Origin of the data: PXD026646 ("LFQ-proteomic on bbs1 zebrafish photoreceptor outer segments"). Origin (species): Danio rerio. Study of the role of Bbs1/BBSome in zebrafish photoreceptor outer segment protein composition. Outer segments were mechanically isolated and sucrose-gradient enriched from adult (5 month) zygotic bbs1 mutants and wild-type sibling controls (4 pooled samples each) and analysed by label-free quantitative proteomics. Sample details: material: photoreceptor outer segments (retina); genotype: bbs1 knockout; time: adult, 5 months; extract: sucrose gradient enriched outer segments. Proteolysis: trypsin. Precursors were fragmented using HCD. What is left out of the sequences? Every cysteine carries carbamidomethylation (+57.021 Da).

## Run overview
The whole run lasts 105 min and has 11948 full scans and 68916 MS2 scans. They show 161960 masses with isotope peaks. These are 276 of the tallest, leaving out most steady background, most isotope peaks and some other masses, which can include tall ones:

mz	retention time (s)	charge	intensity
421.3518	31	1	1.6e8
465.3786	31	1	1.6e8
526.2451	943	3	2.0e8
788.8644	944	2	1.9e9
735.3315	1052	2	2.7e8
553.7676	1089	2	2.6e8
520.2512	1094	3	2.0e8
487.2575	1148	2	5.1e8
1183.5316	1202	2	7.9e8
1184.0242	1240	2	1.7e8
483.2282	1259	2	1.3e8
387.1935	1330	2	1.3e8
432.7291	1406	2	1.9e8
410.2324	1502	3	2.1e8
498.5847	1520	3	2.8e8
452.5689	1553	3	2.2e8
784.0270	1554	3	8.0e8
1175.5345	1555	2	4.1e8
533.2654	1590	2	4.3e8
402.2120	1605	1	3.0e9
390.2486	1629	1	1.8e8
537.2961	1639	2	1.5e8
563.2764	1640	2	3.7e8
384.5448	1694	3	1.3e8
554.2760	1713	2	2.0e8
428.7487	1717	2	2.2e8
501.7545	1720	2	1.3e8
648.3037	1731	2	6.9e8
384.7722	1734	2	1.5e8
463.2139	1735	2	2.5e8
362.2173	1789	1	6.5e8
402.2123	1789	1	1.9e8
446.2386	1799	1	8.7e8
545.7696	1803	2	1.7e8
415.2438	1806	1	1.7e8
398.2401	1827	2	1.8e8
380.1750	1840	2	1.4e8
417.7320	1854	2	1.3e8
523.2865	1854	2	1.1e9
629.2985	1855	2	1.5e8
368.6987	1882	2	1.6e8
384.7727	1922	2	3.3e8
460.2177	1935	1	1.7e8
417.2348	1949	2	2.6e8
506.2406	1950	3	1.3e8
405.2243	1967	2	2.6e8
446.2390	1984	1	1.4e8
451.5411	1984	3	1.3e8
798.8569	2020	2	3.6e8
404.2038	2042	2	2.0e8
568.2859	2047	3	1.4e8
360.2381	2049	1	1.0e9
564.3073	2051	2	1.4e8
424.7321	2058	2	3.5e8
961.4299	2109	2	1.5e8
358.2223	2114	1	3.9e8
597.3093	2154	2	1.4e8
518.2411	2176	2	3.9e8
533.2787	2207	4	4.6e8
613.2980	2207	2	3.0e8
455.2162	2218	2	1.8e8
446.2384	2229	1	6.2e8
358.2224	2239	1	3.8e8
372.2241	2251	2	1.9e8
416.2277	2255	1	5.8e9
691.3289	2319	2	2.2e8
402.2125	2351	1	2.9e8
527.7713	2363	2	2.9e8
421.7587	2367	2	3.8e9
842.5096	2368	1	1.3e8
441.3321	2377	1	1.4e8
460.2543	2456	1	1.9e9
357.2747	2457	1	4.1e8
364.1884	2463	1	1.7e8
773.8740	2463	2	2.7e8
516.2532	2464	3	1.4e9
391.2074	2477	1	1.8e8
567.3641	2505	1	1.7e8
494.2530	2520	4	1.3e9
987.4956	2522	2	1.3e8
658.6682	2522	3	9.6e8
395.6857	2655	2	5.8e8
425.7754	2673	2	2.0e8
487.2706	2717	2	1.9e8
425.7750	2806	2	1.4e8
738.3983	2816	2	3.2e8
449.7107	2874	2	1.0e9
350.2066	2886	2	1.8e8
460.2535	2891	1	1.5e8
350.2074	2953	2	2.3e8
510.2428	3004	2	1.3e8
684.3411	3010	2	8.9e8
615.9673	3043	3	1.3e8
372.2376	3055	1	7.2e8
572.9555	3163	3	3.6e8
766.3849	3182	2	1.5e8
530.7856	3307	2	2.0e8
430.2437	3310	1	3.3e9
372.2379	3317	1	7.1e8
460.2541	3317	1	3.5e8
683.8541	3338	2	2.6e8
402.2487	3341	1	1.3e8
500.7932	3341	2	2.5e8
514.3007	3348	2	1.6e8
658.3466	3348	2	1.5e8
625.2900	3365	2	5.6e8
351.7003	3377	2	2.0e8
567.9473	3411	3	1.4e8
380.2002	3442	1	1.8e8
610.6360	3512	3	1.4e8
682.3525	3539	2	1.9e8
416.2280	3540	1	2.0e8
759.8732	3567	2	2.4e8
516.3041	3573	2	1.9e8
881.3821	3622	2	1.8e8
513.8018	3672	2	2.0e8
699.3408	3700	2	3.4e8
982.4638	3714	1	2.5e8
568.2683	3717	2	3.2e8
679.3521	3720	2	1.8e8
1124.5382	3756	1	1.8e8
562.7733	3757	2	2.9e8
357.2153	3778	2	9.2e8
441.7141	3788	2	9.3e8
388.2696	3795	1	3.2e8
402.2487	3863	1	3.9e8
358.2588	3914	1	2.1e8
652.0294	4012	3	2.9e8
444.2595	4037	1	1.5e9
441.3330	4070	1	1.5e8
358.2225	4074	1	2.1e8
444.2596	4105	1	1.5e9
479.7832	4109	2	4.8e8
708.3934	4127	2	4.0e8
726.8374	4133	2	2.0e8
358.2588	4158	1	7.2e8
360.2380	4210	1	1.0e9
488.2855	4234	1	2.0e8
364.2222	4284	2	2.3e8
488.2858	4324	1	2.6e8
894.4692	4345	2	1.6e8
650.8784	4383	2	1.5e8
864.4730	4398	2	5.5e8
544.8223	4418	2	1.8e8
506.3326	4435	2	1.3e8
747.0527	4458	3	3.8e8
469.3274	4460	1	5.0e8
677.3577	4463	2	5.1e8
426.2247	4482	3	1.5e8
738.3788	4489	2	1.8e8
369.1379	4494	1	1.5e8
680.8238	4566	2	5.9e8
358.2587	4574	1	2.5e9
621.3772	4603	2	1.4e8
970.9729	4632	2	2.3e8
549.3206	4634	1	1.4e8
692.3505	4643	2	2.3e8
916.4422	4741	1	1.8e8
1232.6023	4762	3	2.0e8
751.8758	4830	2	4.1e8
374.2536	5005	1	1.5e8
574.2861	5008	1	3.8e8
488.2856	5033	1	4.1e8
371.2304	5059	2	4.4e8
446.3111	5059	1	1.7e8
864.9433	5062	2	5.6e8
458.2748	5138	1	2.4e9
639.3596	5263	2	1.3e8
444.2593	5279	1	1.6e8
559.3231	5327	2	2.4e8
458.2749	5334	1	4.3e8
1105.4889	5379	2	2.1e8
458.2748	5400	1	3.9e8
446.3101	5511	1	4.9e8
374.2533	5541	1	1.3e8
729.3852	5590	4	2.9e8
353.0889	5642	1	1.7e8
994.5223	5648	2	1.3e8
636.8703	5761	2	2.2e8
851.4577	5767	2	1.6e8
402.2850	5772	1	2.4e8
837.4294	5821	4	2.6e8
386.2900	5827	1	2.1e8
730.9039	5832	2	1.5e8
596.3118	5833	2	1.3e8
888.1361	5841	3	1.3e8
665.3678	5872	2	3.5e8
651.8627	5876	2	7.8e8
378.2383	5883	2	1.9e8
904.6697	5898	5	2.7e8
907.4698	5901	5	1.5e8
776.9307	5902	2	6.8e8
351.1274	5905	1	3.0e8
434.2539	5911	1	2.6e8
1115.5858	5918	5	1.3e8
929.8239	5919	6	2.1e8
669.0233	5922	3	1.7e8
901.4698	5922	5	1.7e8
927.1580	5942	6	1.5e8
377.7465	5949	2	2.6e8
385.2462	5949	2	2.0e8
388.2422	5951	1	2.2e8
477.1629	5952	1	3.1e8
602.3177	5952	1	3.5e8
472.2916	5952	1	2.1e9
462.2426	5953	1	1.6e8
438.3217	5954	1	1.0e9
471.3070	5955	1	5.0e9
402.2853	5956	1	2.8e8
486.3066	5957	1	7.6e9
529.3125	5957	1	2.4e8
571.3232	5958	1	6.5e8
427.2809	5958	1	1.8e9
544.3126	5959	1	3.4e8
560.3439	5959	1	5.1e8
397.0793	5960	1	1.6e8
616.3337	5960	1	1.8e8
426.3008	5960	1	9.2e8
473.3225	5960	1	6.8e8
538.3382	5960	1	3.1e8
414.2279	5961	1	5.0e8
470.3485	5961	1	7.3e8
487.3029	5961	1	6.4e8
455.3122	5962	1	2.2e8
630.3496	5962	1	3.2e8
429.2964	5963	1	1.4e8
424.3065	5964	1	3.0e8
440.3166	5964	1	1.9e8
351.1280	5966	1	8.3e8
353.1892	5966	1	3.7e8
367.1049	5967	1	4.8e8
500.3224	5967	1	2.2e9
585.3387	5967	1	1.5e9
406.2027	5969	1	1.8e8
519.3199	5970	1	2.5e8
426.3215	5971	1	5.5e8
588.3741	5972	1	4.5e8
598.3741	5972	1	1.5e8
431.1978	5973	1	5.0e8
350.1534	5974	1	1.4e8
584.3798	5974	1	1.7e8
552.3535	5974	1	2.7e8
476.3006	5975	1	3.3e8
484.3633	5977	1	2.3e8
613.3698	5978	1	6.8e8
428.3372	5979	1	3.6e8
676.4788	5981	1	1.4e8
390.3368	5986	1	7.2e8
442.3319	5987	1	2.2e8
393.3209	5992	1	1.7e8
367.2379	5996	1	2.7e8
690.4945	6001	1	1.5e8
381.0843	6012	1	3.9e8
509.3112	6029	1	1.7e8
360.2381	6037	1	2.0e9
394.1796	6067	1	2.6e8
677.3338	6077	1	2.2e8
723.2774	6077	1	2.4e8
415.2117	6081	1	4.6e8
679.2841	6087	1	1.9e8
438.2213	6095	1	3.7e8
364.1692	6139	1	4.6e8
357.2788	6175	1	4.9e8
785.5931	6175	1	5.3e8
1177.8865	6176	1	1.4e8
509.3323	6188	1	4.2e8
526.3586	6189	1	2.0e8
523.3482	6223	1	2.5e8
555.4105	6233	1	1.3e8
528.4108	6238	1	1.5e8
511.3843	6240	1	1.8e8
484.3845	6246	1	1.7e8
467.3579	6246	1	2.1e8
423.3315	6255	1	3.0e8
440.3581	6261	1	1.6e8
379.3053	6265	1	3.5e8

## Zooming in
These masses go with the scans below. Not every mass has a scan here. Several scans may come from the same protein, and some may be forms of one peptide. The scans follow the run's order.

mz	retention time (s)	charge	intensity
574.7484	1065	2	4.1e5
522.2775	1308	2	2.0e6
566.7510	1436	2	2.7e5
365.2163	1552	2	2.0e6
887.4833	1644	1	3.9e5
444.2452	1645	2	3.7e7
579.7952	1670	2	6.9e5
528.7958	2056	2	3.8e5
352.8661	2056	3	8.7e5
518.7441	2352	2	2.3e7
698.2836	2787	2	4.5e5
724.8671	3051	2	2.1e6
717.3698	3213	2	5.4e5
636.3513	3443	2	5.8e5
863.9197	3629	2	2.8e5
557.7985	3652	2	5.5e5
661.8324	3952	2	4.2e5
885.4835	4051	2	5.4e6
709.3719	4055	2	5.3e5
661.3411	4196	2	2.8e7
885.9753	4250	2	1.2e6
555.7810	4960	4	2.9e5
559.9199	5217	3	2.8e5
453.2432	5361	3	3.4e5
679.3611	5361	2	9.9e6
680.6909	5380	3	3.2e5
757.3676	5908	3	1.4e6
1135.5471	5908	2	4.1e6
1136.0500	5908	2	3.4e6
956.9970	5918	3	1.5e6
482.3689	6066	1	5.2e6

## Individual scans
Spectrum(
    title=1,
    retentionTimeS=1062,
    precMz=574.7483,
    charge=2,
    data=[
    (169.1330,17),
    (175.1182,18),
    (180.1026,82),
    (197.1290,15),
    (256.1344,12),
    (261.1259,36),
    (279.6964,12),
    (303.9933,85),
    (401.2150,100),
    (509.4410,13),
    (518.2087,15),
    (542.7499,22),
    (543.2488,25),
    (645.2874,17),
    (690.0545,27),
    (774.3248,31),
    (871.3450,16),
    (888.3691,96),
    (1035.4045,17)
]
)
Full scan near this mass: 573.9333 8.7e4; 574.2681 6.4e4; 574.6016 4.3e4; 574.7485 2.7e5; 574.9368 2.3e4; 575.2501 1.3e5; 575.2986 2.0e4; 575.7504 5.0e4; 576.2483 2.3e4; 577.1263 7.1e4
Shortlist: {"IM(+15.99)NEEDPER": "99%"}
Fragment assignments: 175.1182 = y1; 197.1290 = b2-CH4SO; 261.1259 = b2; 401.2150 = y3; 518.2087 = y8^2; 542.7499 = p-CH4SO^2; 543.2488 = p-CH4SO^2 isotope; 645.2874 = y5; 774.3248 = y6; 871.3450 = y7-NH3; 888.3691 = y7; 1035.4045 = y8

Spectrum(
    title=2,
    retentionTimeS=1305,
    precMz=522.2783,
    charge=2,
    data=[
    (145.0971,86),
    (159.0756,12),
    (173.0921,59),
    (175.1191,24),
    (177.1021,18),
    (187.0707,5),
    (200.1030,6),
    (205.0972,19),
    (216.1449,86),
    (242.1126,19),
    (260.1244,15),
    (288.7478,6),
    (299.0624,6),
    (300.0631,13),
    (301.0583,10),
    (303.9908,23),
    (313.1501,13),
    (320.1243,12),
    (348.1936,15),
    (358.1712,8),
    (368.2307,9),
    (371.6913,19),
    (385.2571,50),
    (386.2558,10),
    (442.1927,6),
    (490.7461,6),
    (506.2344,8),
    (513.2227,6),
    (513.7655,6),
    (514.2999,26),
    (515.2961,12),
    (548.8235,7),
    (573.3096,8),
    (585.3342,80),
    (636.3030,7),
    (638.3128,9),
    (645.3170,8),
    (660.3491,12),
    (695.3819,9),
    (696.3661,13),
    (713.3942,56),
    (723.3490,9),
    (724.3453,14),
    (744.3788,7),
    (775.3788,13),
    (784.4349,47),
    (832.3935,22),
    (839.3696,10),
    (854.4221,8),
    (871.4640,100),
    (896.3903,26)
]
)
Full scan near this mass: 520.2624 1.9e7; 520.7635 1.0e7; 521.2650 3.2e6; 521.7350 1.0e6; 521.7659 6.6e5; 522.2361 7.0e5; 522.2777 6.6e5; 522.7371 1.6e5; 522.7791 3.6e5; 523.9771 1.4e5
Shortlist: {"TASAQAEPIR": "99%"}
Fragment assignments: 145.0971 = a2; 159.0756 = int AS; 173.0921 = b2; 175.1191 = y1; 200.1030 = int AQ; 242.1126 = b3-H2O; 260.1244 = b3; 313.1501 = b4-H2O; 348.1936 = y6-H2O^2; 358.1712 = int ASAQ; 368.2307 = y3-NH3; 385.2571 = y3; 442.1927 = b5-NH3; 513.7655 = p-NH3^2; 514.2999 = y4; 585.3342 = y5; 695.3819 = y6-H2O; 696.3661 = y6-NH3; 713.3942 = y6; 784.4349 = y7; 871.4640 = y8

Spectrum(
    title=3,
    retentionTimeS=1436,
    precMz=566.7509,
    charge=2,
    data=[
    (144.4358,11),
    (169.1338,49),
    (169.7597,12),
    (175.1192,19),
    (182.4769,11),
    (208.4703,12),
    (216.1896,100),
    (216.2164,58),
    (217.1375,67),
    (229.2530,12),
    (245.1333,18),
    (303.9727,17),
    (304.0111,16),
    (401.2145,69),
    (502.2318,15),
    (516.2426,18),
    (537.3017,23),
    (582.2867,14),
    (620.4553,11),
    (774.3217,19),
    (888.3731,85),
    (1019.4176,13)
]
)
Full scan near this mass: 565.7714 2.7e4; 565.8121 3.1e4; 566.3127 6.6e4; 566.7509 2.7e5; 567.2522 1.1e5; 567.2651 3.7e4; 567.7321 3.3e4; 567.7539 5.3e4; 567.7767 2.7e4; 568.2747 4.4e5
Relative to scan 1, this peptide measures about 15.99 Da lighter. Shared peaks include that scan's y1, y3, y6 and y7. Shifted by that mass: that scan's b2 to 245.1333, y8 to 1019.4176.
Shortlist: {"IMNEEDPER": "99%"}
Fragment assignments: 175.1192 = y1; 217.1375 = a2; 245.1333 = b2; 401.2145 = y3; 516.2426 = y4; 774.3217 = y6; 888.3731 = y7; 1019.4176 = y8

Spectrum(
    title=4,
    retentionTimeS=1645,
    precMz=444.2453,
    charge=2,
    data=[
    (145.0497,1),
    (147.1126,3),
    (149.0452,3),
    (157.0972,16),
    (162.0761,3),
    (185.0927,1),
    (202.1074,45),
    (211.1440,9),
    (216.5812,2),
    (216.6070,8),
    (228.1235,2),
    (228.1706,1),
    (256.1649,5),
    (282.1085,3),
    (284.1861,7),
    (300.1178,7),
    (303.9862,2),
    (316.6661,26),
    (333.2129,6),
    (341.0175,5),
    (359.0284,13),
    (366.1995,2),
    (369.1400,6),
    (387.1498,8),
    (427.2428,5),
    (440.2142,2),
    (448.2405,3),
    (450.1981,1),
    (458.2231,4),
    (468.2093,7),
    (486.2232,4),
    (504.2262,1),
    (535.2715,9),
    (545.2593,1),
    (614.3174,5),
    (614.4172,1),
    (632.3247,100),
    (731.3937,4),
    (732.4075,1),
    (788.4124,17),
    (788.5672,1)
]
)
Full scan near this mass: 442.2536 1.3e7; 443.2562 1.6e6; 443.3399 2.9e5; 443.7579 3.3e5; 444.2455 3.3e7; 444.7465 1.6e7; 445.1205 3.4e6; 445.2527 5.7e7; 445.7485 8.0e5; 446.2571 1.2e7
Shortlist: {"VGVPSDSVK": "99%"}
Fragment assignments: 147.1126 = y1; 157.0972 = b2; 185.0927 = int PS; 228.1706 = a3; 256.1649 = b3; 282.1085 = int PSD-H2O; 300.1178 = int PSD; 316.6661 = y6^2; 333.2129 = y3; 366.1995 = y7^2; 387.1498 = int PSDS; 448.2405 = y4; 535.2715 = y5; 614.3174 = y6-H2O; 632.3247 = y6; 731.3937 = y7; 788.4124 = y8

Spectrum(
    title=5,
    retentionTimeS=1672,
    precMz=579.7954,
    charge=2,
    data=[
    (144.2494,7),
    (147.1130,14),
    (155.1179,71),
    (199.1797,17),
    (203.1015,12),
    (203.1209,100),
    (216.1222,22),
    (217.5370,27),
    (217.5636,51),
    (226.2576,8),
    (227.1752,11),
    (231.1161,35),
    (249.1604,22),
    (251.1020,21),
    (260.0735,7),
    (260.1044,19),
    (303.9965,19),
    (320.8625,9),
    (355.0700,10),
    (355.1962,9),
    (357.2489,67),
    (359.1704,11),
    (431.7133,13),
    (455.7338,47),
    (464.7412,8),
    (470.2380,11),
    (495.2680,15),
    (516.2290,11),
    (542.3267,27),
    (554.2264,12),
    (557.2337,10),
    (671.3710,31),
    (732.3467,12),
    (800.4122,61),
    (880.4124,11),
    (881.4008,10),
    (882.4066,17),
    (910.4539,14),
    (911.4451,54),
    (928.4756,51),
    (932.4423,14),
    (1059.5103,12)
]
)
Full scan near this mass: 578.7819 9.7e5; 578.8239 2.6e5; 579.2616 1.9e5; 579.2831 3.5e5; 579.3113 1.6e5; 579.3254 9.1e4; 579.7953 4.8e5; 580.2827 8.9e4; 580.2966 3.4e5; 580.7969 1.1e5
Shortlist: {"VMQEEGQPLK": "99%"}
Fragment assignments: 147.1130 = y1; 203.1209 = a2; 231.1161 = b2; 260.1044 = int MQ; 357.2489 = y3; 359.1704 = b3; 455.7338 = y8-H2O^2; 464.7412 = y8^2; 542.3267 = y5; 671.3710 = y6; 800.4122 = y7; 910.4539 = y8-H2O; 911.4451 = y8-NH3; 928.4756 = y8; 1059.5103 = y9

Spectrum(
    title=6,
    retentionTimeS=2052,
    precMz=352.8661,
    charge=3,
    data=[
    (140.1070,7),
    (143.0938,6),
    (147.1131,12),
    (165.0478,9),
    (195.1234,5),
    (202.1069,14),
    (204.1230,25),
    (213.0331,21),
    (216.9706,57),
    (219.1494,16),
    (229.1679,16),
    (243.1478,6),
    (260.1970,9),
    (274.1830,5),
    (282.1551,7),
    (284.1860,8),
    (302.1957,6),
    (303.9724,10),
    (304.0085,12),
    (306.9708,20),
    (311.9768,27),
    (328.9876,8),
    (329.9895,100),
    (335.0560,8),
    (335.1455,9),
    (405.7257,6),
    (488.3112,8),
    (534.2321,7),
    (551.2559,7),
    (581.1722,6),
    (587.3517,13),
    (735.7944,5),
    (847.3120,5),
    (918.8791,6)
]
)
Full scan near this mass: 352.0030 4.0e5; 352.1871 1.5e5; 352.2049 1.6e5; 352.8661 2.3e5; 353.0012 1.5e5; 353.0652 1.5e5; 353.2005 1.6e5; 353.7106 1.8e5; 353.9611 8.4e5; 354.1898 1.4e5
Shortlist: {"FVANHVELK": "90%"}
Fragment assignments: 147.1131 = y1; 195.1234 = y3^2; 219.1494 = a2; 260.1970 = y2; 405.7257 = y7^2; 488.3112 = y4

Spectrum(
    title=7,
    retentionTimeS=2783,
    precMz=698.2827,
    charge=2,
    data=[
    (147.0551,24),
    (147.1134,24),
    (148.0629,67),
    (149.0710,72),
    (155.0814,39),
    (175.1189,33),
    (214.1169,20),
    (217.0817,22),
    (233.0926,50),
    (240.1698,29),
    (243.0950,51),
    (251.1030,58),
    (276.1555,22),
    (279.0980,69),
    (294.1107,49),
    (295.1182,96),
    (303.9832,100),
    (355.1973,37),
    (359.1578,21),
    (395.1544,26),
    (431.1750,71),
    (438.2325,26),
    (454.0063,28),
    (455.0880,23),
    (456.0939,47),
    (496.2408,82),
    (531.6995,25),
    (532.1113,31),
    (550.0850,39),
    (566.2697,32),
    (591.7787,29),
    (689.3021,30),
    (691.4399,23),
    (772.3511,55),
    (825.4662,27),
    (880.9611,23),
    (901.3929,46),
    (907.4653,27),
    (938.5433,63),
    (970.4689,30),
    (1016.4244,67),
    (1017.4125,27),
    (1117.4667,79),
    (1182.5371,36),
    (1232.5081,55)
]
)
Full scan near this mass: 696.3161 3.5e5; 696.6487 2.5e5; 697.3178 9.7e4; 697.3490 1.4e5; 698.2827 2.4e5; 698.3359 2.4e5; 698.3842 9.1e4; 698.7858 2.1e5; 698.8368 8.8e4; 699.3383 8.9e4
Shortlist: {"YDTDEFEGYEK": "99%"}
Fragment assignments: 147.1134 = y1; 251.1030 = a2; 276.1555 = y2; 279.0980 = b2; 496.2408 = y4; 772.3511 = y6; 901.3929 = y7; 1016.4244 = y8; 1117.4667 = y9; 1232.5081 = y10

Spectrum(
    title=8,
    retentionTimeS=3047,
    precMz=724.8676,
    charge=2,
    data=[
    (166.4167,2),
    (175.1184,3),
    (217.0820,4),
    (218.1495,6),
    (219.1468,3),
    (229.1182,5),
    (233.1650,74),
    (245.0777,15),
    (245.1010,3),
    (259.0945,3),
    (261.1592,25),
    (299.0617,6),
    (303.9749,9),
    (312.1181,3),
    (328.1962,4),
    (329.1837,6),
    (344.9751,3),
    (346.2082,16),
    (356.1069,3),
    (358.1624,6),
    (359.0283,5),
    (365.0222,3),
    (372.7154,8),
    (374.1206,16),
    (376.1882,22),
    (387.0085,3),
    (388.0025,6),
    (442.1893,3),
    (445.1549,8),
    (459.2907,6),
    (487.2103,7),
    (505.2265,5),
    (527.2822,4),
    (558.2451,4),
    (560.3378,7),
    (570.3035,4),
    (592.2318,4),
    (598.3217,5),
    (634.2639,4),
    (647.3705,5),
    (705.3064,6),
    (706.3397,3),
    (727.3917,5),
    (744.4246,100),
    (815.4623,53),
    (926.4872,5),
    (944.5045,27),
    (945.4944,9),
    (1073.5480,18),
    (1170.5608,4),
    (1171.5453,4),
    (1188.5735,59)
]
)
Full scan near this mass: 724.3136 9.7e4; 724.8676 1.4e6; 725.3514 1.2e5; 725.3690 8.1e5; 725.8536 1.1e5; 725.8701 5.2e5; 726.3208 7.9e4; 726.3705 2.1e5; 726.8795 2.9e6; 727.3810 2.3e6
Shortlist: {"FLDEEAPSTIQAK": "99%"}
Fragment assignments: 217.0820 = int DE-CO; 218.1495 = y2; 229.1182 = int LD; 233.1650 = a2; 245.0777 = int DE; 259.0945 = int EE; 261.1592 = b2; 328.1962 = y3-H2O; 329.1837 = y3-NH3; 346.2082 = y3; 356.1069 = int DEE-H2O; 358.1624 = int LDE; 372.7154 = y7^2; 374.1206 = int DEE; 376.1882 = b3; 445.1549 = int DEEA; 459.2907 = y4; 505.2265 = b4; 527.2822 = int PSTIQ; 560.3378 = y5; 598.3217 = int PSTIQA; 634.2639 = b5; 647.3705 = y6; 705.3064 = b6; 727.3917 = y7-NH3; 744.4246 = y7; 815.4623 = y8; 926.4872 = y9-H2O; 944.5045 = y9; 1073.5480 = y10; 1170.5608 = y11-H2O; 1171.5453 = y11-NH3; 1188.5735 = y11

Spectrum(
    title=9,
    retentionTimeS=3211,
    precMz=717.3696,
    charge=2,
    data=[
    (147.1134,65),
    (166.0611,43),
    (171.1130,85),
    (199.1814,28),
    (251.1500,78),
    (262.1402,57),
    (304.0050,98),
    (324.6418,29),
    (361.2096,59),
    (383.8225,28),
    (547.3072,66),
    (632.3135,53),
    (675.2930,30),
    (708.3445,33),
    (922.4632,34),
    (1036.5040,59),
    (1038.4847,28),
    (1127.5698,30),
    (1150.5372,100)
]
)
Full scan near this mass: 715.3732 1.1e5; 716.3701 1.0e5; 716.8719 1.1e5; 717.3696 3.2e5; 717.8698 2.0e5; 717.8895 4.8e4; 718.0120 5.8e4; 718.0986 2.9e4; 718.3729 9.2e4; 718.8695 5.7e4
Shortlist: {"VAINNM(+15.99)DLSVVDK": "99%"}
Fragment assignments: 147.1134 = y1; 171.1130 = b2; 262.1402 = y2; 361.2096 = y3; 547.3072 = y5; 632.3135 = y11^2; 922.4632 = y8; 1036.5040 = y9; 1150.5372 = y10

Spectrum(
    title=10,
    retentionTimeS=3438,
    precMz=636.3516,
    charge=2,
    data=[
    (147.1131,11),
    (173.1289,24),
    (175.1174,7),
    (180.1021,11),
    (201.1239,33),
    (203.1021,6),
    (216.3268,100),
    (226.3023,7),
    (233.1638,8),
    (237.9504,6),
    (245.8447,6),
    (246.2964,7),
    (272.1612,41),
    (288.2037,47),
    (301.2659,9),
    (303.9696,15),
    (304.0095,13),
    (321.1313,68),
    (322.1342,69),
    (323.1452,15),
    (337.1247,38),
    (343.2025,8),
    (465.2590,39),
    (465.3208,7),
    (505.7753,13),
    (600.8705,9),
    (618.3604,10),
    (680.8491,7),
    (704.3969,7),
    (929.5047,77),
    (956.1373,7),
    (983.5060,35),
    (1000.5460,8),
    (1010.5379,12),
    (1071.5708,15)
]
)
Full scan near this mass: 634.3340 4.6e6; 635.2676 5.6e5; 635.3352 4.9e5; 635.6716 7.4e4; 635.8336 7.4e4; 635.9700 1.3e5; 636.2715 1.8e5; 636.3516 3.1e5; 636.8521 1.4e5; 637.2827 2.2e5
Shortlist: {"SLAAPVDSGVLSR": "99%"}
Fragment assignments: 173.1289 = a2; 175.1174 = y1; 201.1239 = b2; 272.1612 = b3; 343.2025 = b4; 465.2590 = y9^2; 618.3604 = y6; 929.5047 = y9; 983.5060 = y10-NH3; 1000.5460 = y10; 1010.5379 = b11; 1071.5708 = y11

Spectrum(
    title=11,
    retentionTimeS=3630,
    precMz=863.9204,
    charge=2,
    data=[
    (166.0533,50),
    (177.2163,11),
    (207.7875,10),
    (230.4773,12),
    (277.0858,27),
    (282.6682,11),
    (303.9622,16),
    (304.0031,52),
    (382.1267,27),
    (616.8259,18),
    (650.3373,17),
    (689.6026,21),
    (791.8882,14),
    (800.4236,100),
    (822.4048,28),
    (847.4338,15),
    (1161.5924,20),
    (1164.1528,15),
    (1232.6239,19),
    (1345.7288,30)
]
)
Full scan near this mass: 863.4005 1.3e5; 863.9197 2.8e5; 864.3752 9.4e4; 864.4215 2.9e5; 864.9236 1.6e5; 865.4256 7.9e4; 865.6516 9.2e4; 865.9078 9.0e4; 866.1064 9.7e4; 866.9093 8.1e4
Shortlist: {"TSSIHPAQPIEALSEM(+15.99)": "90%"}
Fragment assignments: 166.0533 = y1; 277.0858 = y2-H2O; 382.1267 = y3; 616.8259 = b12^2; 822.4048 = b8; 1161.5924 = b11; 1232.6239 = b12; 1345.7288 = b13

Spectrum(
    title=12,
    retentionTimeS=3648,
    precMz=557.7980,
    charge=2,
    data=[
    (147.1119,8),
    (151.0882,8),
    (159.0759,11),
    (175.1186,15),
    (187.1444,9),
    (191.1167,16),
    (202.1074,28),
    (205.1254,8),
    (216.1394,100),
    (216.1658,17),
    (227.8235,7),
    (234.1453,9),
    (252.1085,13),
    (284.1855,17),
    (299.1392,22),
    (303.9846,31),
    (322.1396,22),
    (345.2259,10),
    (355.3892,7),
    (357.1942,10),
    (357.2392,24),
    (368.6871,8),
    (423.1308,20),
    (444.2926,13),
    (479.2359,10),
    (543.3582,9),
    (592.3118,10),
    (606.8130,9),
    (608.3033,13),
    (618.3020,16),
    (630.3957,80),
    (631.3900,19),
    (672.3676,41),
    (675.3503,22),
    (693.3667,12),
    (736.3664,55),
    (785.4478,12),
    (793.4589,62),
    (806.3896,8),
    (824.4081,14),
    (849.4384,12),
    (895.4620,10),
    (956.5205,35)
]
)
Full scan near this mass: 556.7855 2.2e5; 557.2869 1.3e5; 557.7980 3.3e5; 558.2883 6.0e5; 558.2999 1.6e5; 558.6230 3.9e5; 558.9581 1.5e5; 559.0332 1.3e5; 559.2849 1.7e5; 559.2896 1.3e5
Shortlist: {"SAYYSVVGLR": "99%"}
Fragment assignments: 159.0759 = b2; 175.1186 = y1; 322.1396 = b3; 345.2259 = y3; 444.2926 = y4; 543.3582 = y5; 630.3957 = y6; 793.4589 = y7; 956.5205 = y8
Likely interfering peptide: GGHINLTMLGAM(+15.99)QVSK (3+, m/z 558.29): 147.1119 = y1; 234.1453 = y2; 252.1085 = b3; 479.2359 = b5; 608.3033 = y5; 693.3667 = b7; 736.3664 = y7; 824.4081 = b8

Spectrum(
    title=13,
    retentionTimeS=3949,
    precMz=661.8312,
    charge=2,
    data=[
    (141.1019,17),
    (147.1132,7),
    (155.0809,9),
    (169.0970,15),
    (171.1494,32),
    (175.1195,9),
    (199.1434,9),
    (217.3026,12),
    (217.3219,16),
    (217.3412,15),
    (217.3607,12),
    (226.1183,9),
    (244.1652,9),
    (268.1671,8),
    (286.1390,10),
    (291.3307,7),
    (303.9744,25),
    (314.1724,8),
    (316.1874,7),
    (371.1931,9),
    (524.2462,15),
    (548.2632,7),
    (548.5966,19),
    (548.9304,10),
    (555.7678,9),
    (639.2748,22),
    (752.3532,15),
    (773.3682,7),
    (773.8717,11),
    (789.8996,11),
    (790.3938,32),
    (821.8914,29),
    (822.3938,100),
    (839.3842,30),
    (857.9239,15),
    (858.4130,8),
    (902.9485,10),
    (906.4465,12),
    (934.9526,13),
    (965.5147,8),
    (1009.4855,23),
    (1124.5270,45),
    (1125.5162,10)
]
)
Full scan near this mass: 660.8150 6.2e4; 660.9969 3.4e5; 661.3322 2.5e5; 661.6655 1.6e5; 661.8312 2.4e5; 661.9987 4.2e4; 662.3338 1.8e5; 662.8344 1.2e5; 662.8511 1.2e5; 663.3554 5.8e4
Shortlist: {"VVDGLSIN(+0.98)DFSR": "99%"}
Fragment assignments: 171.1494 = a2; 175.1195 = y1; 199.1434 = b2; 286.1390 = int DGL; 314.1724 = b3; 371.1931 = b4; 524.2462 = y4; 639.2748 = y5; 752.3532 = y6; 839.3842 = y7; 1009.4855 = y9; 1124.5270 = y10

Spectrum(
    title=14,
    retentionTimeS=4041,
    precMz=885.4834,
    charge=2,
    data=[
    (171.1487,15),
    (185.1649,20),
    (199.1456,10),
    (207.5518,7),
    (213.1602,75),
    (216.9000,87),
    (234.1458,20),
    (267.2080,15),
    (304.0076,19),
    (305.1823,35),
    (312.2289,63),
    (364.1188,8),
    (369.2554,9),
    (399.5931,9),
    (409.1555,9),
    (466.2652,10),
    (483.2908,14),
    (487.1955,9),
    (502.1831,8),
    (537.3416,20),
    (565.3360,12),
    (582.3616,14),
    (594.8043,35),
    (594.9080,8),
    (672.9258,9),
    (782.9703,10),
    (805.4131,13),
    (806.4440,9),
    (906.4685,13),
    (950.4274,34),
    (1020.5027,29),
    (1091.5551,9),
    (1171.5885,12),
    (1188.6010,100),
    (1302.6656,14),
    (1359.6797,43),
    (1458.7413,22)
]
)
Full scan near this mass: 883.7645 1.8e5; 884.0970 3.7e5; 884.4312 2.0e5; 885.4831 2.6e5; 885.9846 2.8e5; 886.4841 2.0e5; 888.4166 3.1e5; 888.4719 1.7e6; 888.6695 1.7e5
Shortlist: {"VLVVGNPANTNCLIASK": "99%"}
Fragment assignments: 171.1487 = int VV-CO; 185.1649 = a2; 199.1456 = int VV; 213.1602 = b2; 234.1458 = y2; 305.1823 = y3; 312.2289 = b3; 565.3360 = b6-NH3; 582.3616 = b6; 594.8043 = y11^2; 805.4131 = y7; 906.4685 = y8; 1020.5027 = y9; 1091.5551 = y10; 1171.5885 = y11-NH3; 1188.6010 = y11; 1302.6656 = y12; 1359.6797 = y13; 1458.7413 = y14

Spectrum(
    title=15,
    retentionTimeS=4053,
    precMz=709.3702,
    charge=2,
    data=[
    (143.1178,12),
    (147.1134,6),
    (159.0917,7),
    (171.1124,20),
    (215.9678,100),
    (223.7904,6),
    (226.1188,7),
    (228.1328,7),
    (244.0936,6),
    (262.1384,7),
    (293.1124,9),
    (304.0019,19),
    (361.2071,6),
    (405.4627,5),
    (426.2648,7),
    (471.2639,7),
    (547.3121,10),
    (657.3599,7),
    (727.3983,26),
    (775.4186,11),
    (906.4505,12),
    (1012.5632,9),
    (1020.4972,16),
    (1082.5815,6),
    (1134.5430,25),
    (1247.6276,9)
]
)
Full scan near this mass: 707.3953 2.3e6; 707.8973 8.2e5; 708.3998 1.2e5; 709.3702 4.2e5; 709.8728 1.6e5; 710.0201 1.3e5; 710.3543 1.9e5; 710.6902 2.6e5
Relative to scan 9, the neutral mass is about 16.00 Da lighter. The peaks in common include that scan's b2, y1, y2, y3 and y5. Shifted by that mass: that scan's y8 to 906.4505, y9 to 1020.4972, y10 to 1134.5430.
Shortlist: {"VAINNMDLSVVDK": "99%"}
Fragment assignments: 143.1178 = a2; 147.1134 = y1; 171.1124 = b2; 262.1384 = y2; 361.2071 = y3; 547.3121 = y5; 775.4186 = y7; 906.4505 = y8; 1020.4972 = y9; 1134.5430 = y10; 1247.6276 = y11

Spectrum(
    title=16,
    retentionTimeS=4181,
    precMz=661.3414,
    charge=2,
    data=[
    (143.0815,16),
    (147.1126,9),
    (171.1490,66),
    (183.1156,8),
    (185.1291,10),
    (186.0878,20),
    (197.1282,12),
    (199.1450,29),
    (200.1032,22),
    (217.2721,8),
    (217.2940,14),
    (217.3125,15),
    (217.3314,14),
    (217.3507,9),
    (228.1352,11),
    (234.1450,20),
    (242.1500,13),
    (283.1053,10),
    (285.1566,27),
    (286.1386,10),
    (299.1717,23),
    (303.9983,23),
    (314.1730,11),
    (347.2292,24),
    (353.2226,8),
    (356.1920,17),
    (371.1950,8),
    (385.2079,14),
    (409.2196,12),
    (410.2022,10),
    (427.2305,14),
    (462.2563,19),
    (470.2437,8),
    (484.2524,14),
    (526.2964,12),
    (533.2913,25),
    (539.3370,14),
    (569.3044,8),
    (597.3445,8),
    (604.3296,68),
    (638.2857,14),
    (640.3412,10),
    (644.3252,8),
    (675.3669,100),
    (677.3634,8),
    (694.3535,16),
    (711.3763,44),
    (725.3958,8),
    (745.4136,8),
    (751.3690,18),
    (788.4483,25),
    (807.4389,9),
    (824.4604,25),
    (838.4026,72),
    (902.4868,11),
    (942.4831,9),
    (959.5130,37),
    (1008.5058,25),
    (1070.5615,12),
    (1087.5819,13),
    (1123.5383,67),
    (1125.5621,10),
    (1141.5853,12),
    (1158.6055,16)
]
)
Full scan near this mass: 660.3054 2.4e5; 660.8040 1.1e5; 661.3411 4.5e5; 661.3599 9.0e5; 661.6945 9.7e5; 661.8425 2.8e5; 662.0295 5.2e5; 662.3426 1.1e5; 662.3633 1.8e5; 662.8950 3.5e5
Compared with scan 13, the neutral mass is about 0.98 Da lighter. Recurring here: that scan's b2, b3 and b4. Moved by the same mass: that scan's y5 to 638.2857, y6 to 751.3690, y7 to 838.4026, y9 to 1008.5058, y10 to 1123.5383.
Shortlist: {"VVDGLSINDFSR": "99%"}
Fragment assignments: 171.1490 = a2; 199.1450 = b2; 286.1386 = int DGL; 314.1730 = b3; 371.1950 = b4; 385.2079 = int VDGL; 409.2196 = y3; 638.2857 = y5; 751.3690 = y6; 838.4026 = y7; 1008.5058 = y9; 1123.5383 = y10
Likely interfering peptide: AAVGQVNAIAQGNLAAADLSK (3+, m/z 661.36): 143.0815 = b2; 147.1126 = y1; 234.1450 = y2; 242.1500 = b3; 299.1717 = b4; 347.2292 = y3; 427.2305 = b5; 462.2563 = y4; 526.2964 = b6; 533.2913 = y5; 604.3296 = y6; 640.3412 = b7; 675.3669 = y7; 711.3763 = b8; 788.4483 = y8; 824.4604 = b9; 959.5130 = y10; 1087.5819 = y11; 1158.6055 = y12

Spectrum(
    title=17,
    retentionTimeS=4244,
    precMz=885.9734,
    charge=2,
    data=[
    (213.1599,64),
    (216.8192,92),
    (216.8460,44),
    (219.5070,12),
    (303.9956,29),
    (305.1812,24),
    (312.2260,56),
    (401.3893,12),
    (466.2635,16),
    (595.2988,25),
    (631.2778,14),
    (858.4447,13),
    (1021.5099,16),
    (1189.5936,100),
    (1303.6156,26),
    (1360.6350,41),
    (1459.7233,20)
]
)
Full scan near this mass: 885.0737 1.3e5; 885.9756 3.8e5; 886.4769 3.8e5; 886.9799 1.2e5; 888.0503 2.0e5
Shortlist: {"VLVVGNPAN(+0.98)TNCLIASK": "45%", "VLVVGNPANTN(+0.98)CLIASK": "45%"}
Fragment assignments under the best match: 213.1599 = b2; 305.1812 = y3; 312.2260 = b3; 595.2988 = y11^2; 1021.5099 = y9; 1189.5936 = y11; 1303.6156 = y12; 1360.6350 = y13; 1459.7233 = y14

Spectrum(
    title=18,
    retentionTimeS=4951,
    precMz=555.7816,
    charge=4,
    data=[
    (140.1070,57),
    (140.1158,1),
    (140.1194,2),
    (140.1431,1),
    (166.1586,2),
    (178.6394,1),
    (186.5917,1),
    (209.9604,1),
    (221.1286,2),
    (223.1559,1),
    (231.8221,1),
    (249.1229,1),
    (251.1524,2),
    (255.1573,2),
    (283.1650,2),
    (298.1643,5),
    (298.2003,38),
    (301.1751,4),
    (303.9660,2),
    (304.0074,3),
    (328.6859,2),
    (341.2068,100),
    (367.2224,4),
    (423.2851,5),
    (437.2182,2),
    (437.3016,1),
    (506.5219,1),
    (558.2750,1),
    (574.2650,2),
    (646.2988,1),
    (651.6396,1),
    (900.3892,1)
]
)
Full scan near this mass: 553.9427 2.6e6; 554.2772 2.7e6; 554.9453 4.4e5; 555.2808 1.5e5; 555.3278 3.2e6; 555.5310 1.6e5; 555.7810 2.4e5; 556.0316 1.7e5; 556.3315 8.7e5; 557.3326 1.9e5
Shortlist: {"HLAQPHIDYSELLQHFDR selected as M+1": "40%"}
Fragment assignments: 223.1559 = a2; 251.1524 = b2; 437.2182 = y3; 558.2750 = y13^3; 574.2650 = y4; 646.2988 = b11^2

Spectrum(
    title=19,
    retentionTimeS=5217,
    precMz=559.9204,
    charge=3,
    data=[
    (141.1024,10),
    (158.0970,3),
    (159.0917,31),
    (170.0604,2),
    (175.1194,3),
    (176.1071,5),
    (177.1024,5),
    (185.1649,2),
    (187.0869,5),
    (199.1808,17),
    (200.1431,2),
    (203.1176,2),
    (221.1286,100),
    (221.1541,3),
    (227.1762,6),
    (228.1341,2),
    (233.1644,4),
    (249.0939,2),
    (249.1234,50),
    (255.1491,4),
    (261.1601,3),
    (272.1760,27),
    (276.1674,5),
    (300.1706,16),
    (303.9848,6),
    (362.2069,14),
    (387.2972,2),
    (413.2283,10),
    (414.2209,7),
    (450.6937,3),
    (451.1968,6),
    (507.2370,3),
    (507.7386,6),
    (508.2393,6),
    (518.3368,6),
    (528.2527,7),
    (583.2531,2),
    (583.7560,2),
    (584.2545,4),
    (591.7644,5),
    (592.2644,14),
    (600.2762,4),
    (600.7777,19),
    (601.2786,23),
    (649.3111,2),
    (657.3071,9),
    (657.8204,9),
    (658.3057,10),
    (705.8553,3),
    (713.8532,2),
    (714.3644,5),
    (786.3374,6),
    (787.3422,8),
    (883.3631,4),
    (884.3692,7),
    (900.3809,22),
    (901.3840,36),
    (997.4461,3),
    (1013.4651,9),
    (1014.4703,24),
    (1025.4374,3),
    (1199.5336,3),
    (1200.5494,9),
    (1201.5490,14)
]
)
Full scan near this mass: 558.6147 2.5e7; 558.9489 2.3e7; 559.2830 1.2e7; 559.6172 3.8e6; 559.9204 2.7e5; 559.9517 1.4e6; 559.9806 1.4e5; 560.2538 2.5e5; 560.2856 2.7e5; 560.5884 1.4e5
Shortlist: none found

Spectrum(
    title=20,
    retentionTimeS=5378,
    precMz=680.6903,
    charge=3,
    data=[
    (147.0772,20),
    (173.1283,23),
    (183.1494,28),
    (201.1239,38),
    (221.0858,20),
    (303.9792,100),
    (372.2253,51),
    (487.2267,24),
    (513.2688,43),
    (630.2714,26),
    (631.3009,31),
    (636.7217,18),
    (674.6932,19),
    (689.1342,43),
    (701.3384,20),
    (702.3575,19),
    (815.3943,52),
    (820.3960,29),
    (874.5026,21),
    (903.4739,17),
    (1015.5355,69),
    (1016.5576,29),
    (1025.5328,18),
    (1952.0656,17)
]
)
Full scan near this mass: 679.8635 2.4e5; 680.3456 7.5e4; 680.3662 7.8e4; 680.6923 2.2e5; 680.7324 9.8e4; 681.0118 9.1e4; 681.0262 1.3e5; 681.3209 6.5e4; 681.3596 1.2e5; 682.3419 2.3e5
Shortlist: {"IGGVHLSFFGPLNEEAPQK": "60%"}
Fragment assignments: 372.2253 = y3; 513.2688 = y9^2; 674.6932 = p-H2O^3; 701.3384 = y6; 815.3943 = y7; 1015.5355 = b10; 1025.5328 = y9

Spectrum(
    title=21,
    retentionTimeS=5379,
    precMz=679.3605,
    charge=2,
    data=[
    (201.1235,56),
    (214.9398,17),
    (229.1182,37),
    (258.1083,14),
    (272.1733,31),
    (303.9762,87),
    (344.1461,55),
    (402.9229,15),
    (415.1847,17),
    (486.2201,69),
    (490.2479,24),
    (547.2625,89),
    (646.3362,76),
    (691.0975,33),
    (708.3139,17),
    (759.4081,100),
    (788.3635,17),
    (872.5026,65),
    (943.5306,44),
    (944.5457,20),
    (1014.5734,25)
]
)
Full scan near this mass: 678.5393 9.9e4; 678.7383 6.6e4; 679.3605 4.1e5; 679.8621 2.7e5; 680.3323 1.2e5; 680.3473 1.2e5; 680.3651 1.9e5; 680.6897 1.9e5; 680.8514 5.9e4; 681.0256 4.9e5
Shortlist: {"DLDAAILVGSMPR": "99%"}
Fragment assignments: 201.1235 = a2; 229.1182 = b2; 258.1083 = int DAA; 272.1733 = y2; 344.1461 = b3; 415.1847 = b4; 486.2201 = b5; 490.2479 = y4; 547.2625 = y5; 646.3362 = y6; 759.4081 = y7; 872.5026 = y8; 943.5306 = y9; 1014.5734 = y10

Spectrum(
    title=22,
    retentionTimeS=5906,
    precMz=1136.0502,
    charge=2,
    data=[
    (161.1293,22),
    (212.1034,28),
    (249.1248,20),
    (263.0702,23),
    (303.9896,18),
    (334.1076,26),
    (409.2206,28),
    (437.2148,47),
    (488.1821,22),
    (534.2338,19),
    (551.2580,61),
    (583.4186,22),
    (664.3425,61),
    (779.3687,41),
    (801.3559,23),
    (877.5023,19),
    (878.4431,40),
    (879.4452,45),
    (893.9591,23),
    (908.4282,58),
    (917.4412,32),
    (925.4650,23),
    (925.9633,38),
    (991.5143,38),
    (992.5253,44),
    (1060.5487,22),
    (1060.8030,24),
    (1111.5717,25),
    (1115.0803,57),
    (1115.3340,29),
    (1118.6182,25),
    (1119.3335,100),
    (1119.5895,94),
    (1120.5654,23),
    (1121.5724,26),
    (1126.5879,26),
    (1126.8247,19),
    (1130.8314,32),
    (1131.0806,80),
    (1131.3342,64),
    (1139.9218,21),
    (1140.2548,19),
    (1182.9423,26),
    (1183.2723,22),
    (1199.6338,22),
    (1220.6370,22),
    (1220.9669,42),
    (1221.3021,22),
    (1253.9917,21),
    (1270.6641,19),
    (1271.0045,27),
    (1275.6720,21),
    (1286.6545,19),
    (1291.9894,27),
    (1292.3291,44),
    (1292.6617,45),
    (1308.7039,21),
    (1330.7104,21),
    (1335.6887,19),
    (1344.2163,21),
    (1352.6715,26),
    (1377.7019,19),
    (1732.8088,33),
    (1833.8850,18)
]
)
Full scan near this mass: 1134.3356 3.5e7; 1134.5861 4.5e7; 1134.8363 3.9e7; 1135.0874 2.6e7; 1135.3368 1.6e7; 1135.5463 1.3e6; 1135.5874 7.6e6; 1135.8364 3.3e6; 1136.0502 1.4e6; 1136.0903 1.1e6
Shortlist: {"M(+15.99)DATAAELVEERDTALTFLSA selected as M+1": "75%"}
Fragment assignments: 263.0702 = b2; 334.1076 = b3; 488.1821 = b5-H2O; 908.4282 = b17-H2O^2; 917.4412 = b17^2; 1352.6715 = y12; 1732.8088 = b16

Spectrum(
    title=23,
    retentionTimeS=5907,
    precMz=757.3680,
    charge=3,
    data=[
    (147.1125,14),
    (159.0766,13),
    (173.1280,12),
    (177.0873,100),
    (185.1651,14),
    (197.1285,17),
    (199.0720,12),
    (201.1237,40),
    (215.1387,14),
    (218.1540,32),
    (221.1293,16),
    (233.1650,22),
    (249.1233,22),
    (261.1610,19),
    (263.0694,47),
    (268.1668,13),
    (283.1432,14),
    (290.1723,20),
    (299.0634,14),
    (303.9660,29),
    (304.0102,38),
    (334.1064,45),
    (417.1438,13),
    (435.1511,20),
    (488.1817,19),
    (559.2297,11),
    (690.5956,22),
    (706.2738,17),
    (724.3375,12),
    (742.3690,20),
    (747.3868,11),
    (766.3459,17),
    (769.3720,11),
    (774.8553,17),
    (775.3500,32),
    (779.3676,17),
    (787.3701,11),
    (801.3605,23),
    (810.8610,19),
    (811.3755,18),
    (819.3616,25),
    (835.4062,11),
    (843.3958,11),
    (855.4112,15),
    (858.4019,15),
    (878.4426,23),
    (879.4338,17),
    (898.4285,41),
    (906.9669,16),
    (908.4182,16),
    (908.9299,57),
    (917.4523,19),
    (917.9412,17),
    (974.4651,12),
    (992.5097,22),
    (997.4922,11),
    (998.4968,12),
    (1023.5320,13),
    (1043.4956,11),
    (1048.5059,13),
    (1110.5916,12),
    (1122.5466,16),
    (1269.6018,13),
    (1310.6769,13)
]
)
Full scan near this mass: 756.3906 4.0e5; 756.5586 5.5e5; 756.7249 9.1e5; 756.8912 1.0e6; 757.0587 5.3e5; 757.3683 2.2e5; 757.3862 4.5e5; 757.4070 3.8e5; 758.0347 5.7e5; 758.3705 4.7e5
Shortlist: {"M(+15.99)DATAAELVEERDTALTFLSA": "90%"}
Fragment assignments: 159.0766 = y2-H2O; 177.0873 = y2; 199.0720 = b2-CH4SO; 263.0694 = b2; 290.1723 = y3; 334.1064 = b3; 417.1438 = b4-H2O; 435.1511 = b4; 488.1817 = b5-H2O; 706.2738 = b7; 766.3459 = b14-NH3^2; 774.8553 = b14^2; 775.3500 = b14^2 isotope; 801.3605 = b8-H2O; 819.3616 = b8; 858.4019 = b16-NH3^2; 908.4182 = b17-H2O^2; 908.9299 = b17-NH3^2

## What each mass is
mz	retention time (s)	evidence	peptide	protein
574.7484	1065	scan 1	IM(+15.99)NEEDPER	ccdc47
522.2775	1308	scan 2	TASAQAEPIR	mdh1aa
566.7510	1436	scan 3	IMNEEDPER	ccdc47
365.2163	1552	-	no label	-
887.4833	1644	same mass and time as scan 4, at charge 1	VGVPSDSVK	mdh1aa
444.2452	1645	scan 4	VGVPSDSVK	mdh1aa
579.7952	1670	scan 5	VMQEEGQPLK	ccdc47
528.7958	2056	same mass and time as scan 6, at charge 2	FVANHVELK	rpn2
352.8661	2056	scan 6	FVANHVELK	rpn2
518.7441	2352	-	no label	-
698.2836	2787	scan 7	YDTDEFEGYEK	ccdc47
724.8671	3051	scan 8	FLDEEAPSTIQAK	rpn2
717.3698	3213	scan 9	VAINNM(+15.99)DLSVVDK	rpn2
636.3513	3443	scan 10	SLAAPVDSGVLSR	map7d3
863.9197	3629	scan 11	TSSIHPAQPIEALSEM(+15.99)	map7d3
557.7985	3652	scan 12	SAYYSVVGLR	rpn2
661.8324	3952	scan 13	VVDGLSIN(+0.98)DFSR	mdh1aa
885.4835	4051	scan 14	VLVVGNPANTNCLIASK	mdh1aa
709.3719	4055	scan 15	VAINNMDLSVVDK	rpn2
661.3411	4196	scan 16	VVDGLSINDFSR	mdh1aa
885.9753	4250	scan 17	VLVVGNPAN(+0.98)TNCLIASK (site uncertain)	mdh1aa
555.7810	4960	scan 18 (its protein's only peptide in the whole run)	HLAQPHIDYSELLQHFDR selected as M+1 (only a guess)	vac14, if the peptide is right (rests on one peptide)
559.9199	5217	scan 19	no label	-
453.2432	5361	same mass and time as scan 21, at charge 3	DLDAAILVGSMPR	mdh1aa
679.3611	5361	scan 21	DLDAAILVGSMPR	mdh1aa
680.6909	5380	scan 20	IGGVHLSFFGPLNEEAPQK (uncertain)	crb2b, if the peptide is right
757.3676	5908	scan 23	M(+15.99)DATAAELVEERDTALTFLSA	mdh1aa
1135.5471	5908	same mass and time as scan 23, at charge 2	M(+15.99)DATAAELVEERDTALTFLSA	mdh1aa
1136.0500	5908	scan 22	M(+15.99)DATAAELVEERDTALTFLSA selected as M+1 (uncertain)	mdh1aa, if the peptide is right
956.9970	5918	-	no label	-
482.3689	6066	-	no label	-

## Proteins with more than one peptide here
- Scans 1, 3, 5 and 7: 3 peptides of PAT complex subunit CCDC47 (ccdc47, Q66I12). These scans cover residues 104-114, 345-354 and 447-455 of its 486 residues.
- Scans 2, 4, 13, 14, 16, 17, 21 and 23: 6 peptides of Malate dehydrogenase (mdh1aa, A0A2R9YJL1). These scans cover residues 14-23, 97-109, 143-159, 188-196, 316-327 and 330-350 of its 350 residues. Scan 22 may belong here too.
- Scans 6, 8, 9, 12 and 15: 4 peptides of Dolichyl-diphosphooligosaccharide--protein glycosyltransferase subunit 2 isoform X1 (rpn2, A0AC58GPH3). These scans cover residues 48-57, 356-364, 371-383 and 503-515 of its 642 residues.
- Scans 10 and 11: 2 peptides of MAP7 domain-containing protein 3 (map7d3, A0A8M1QLL1). These scans cover residues 205-217 and 727-742 of its 742 residues.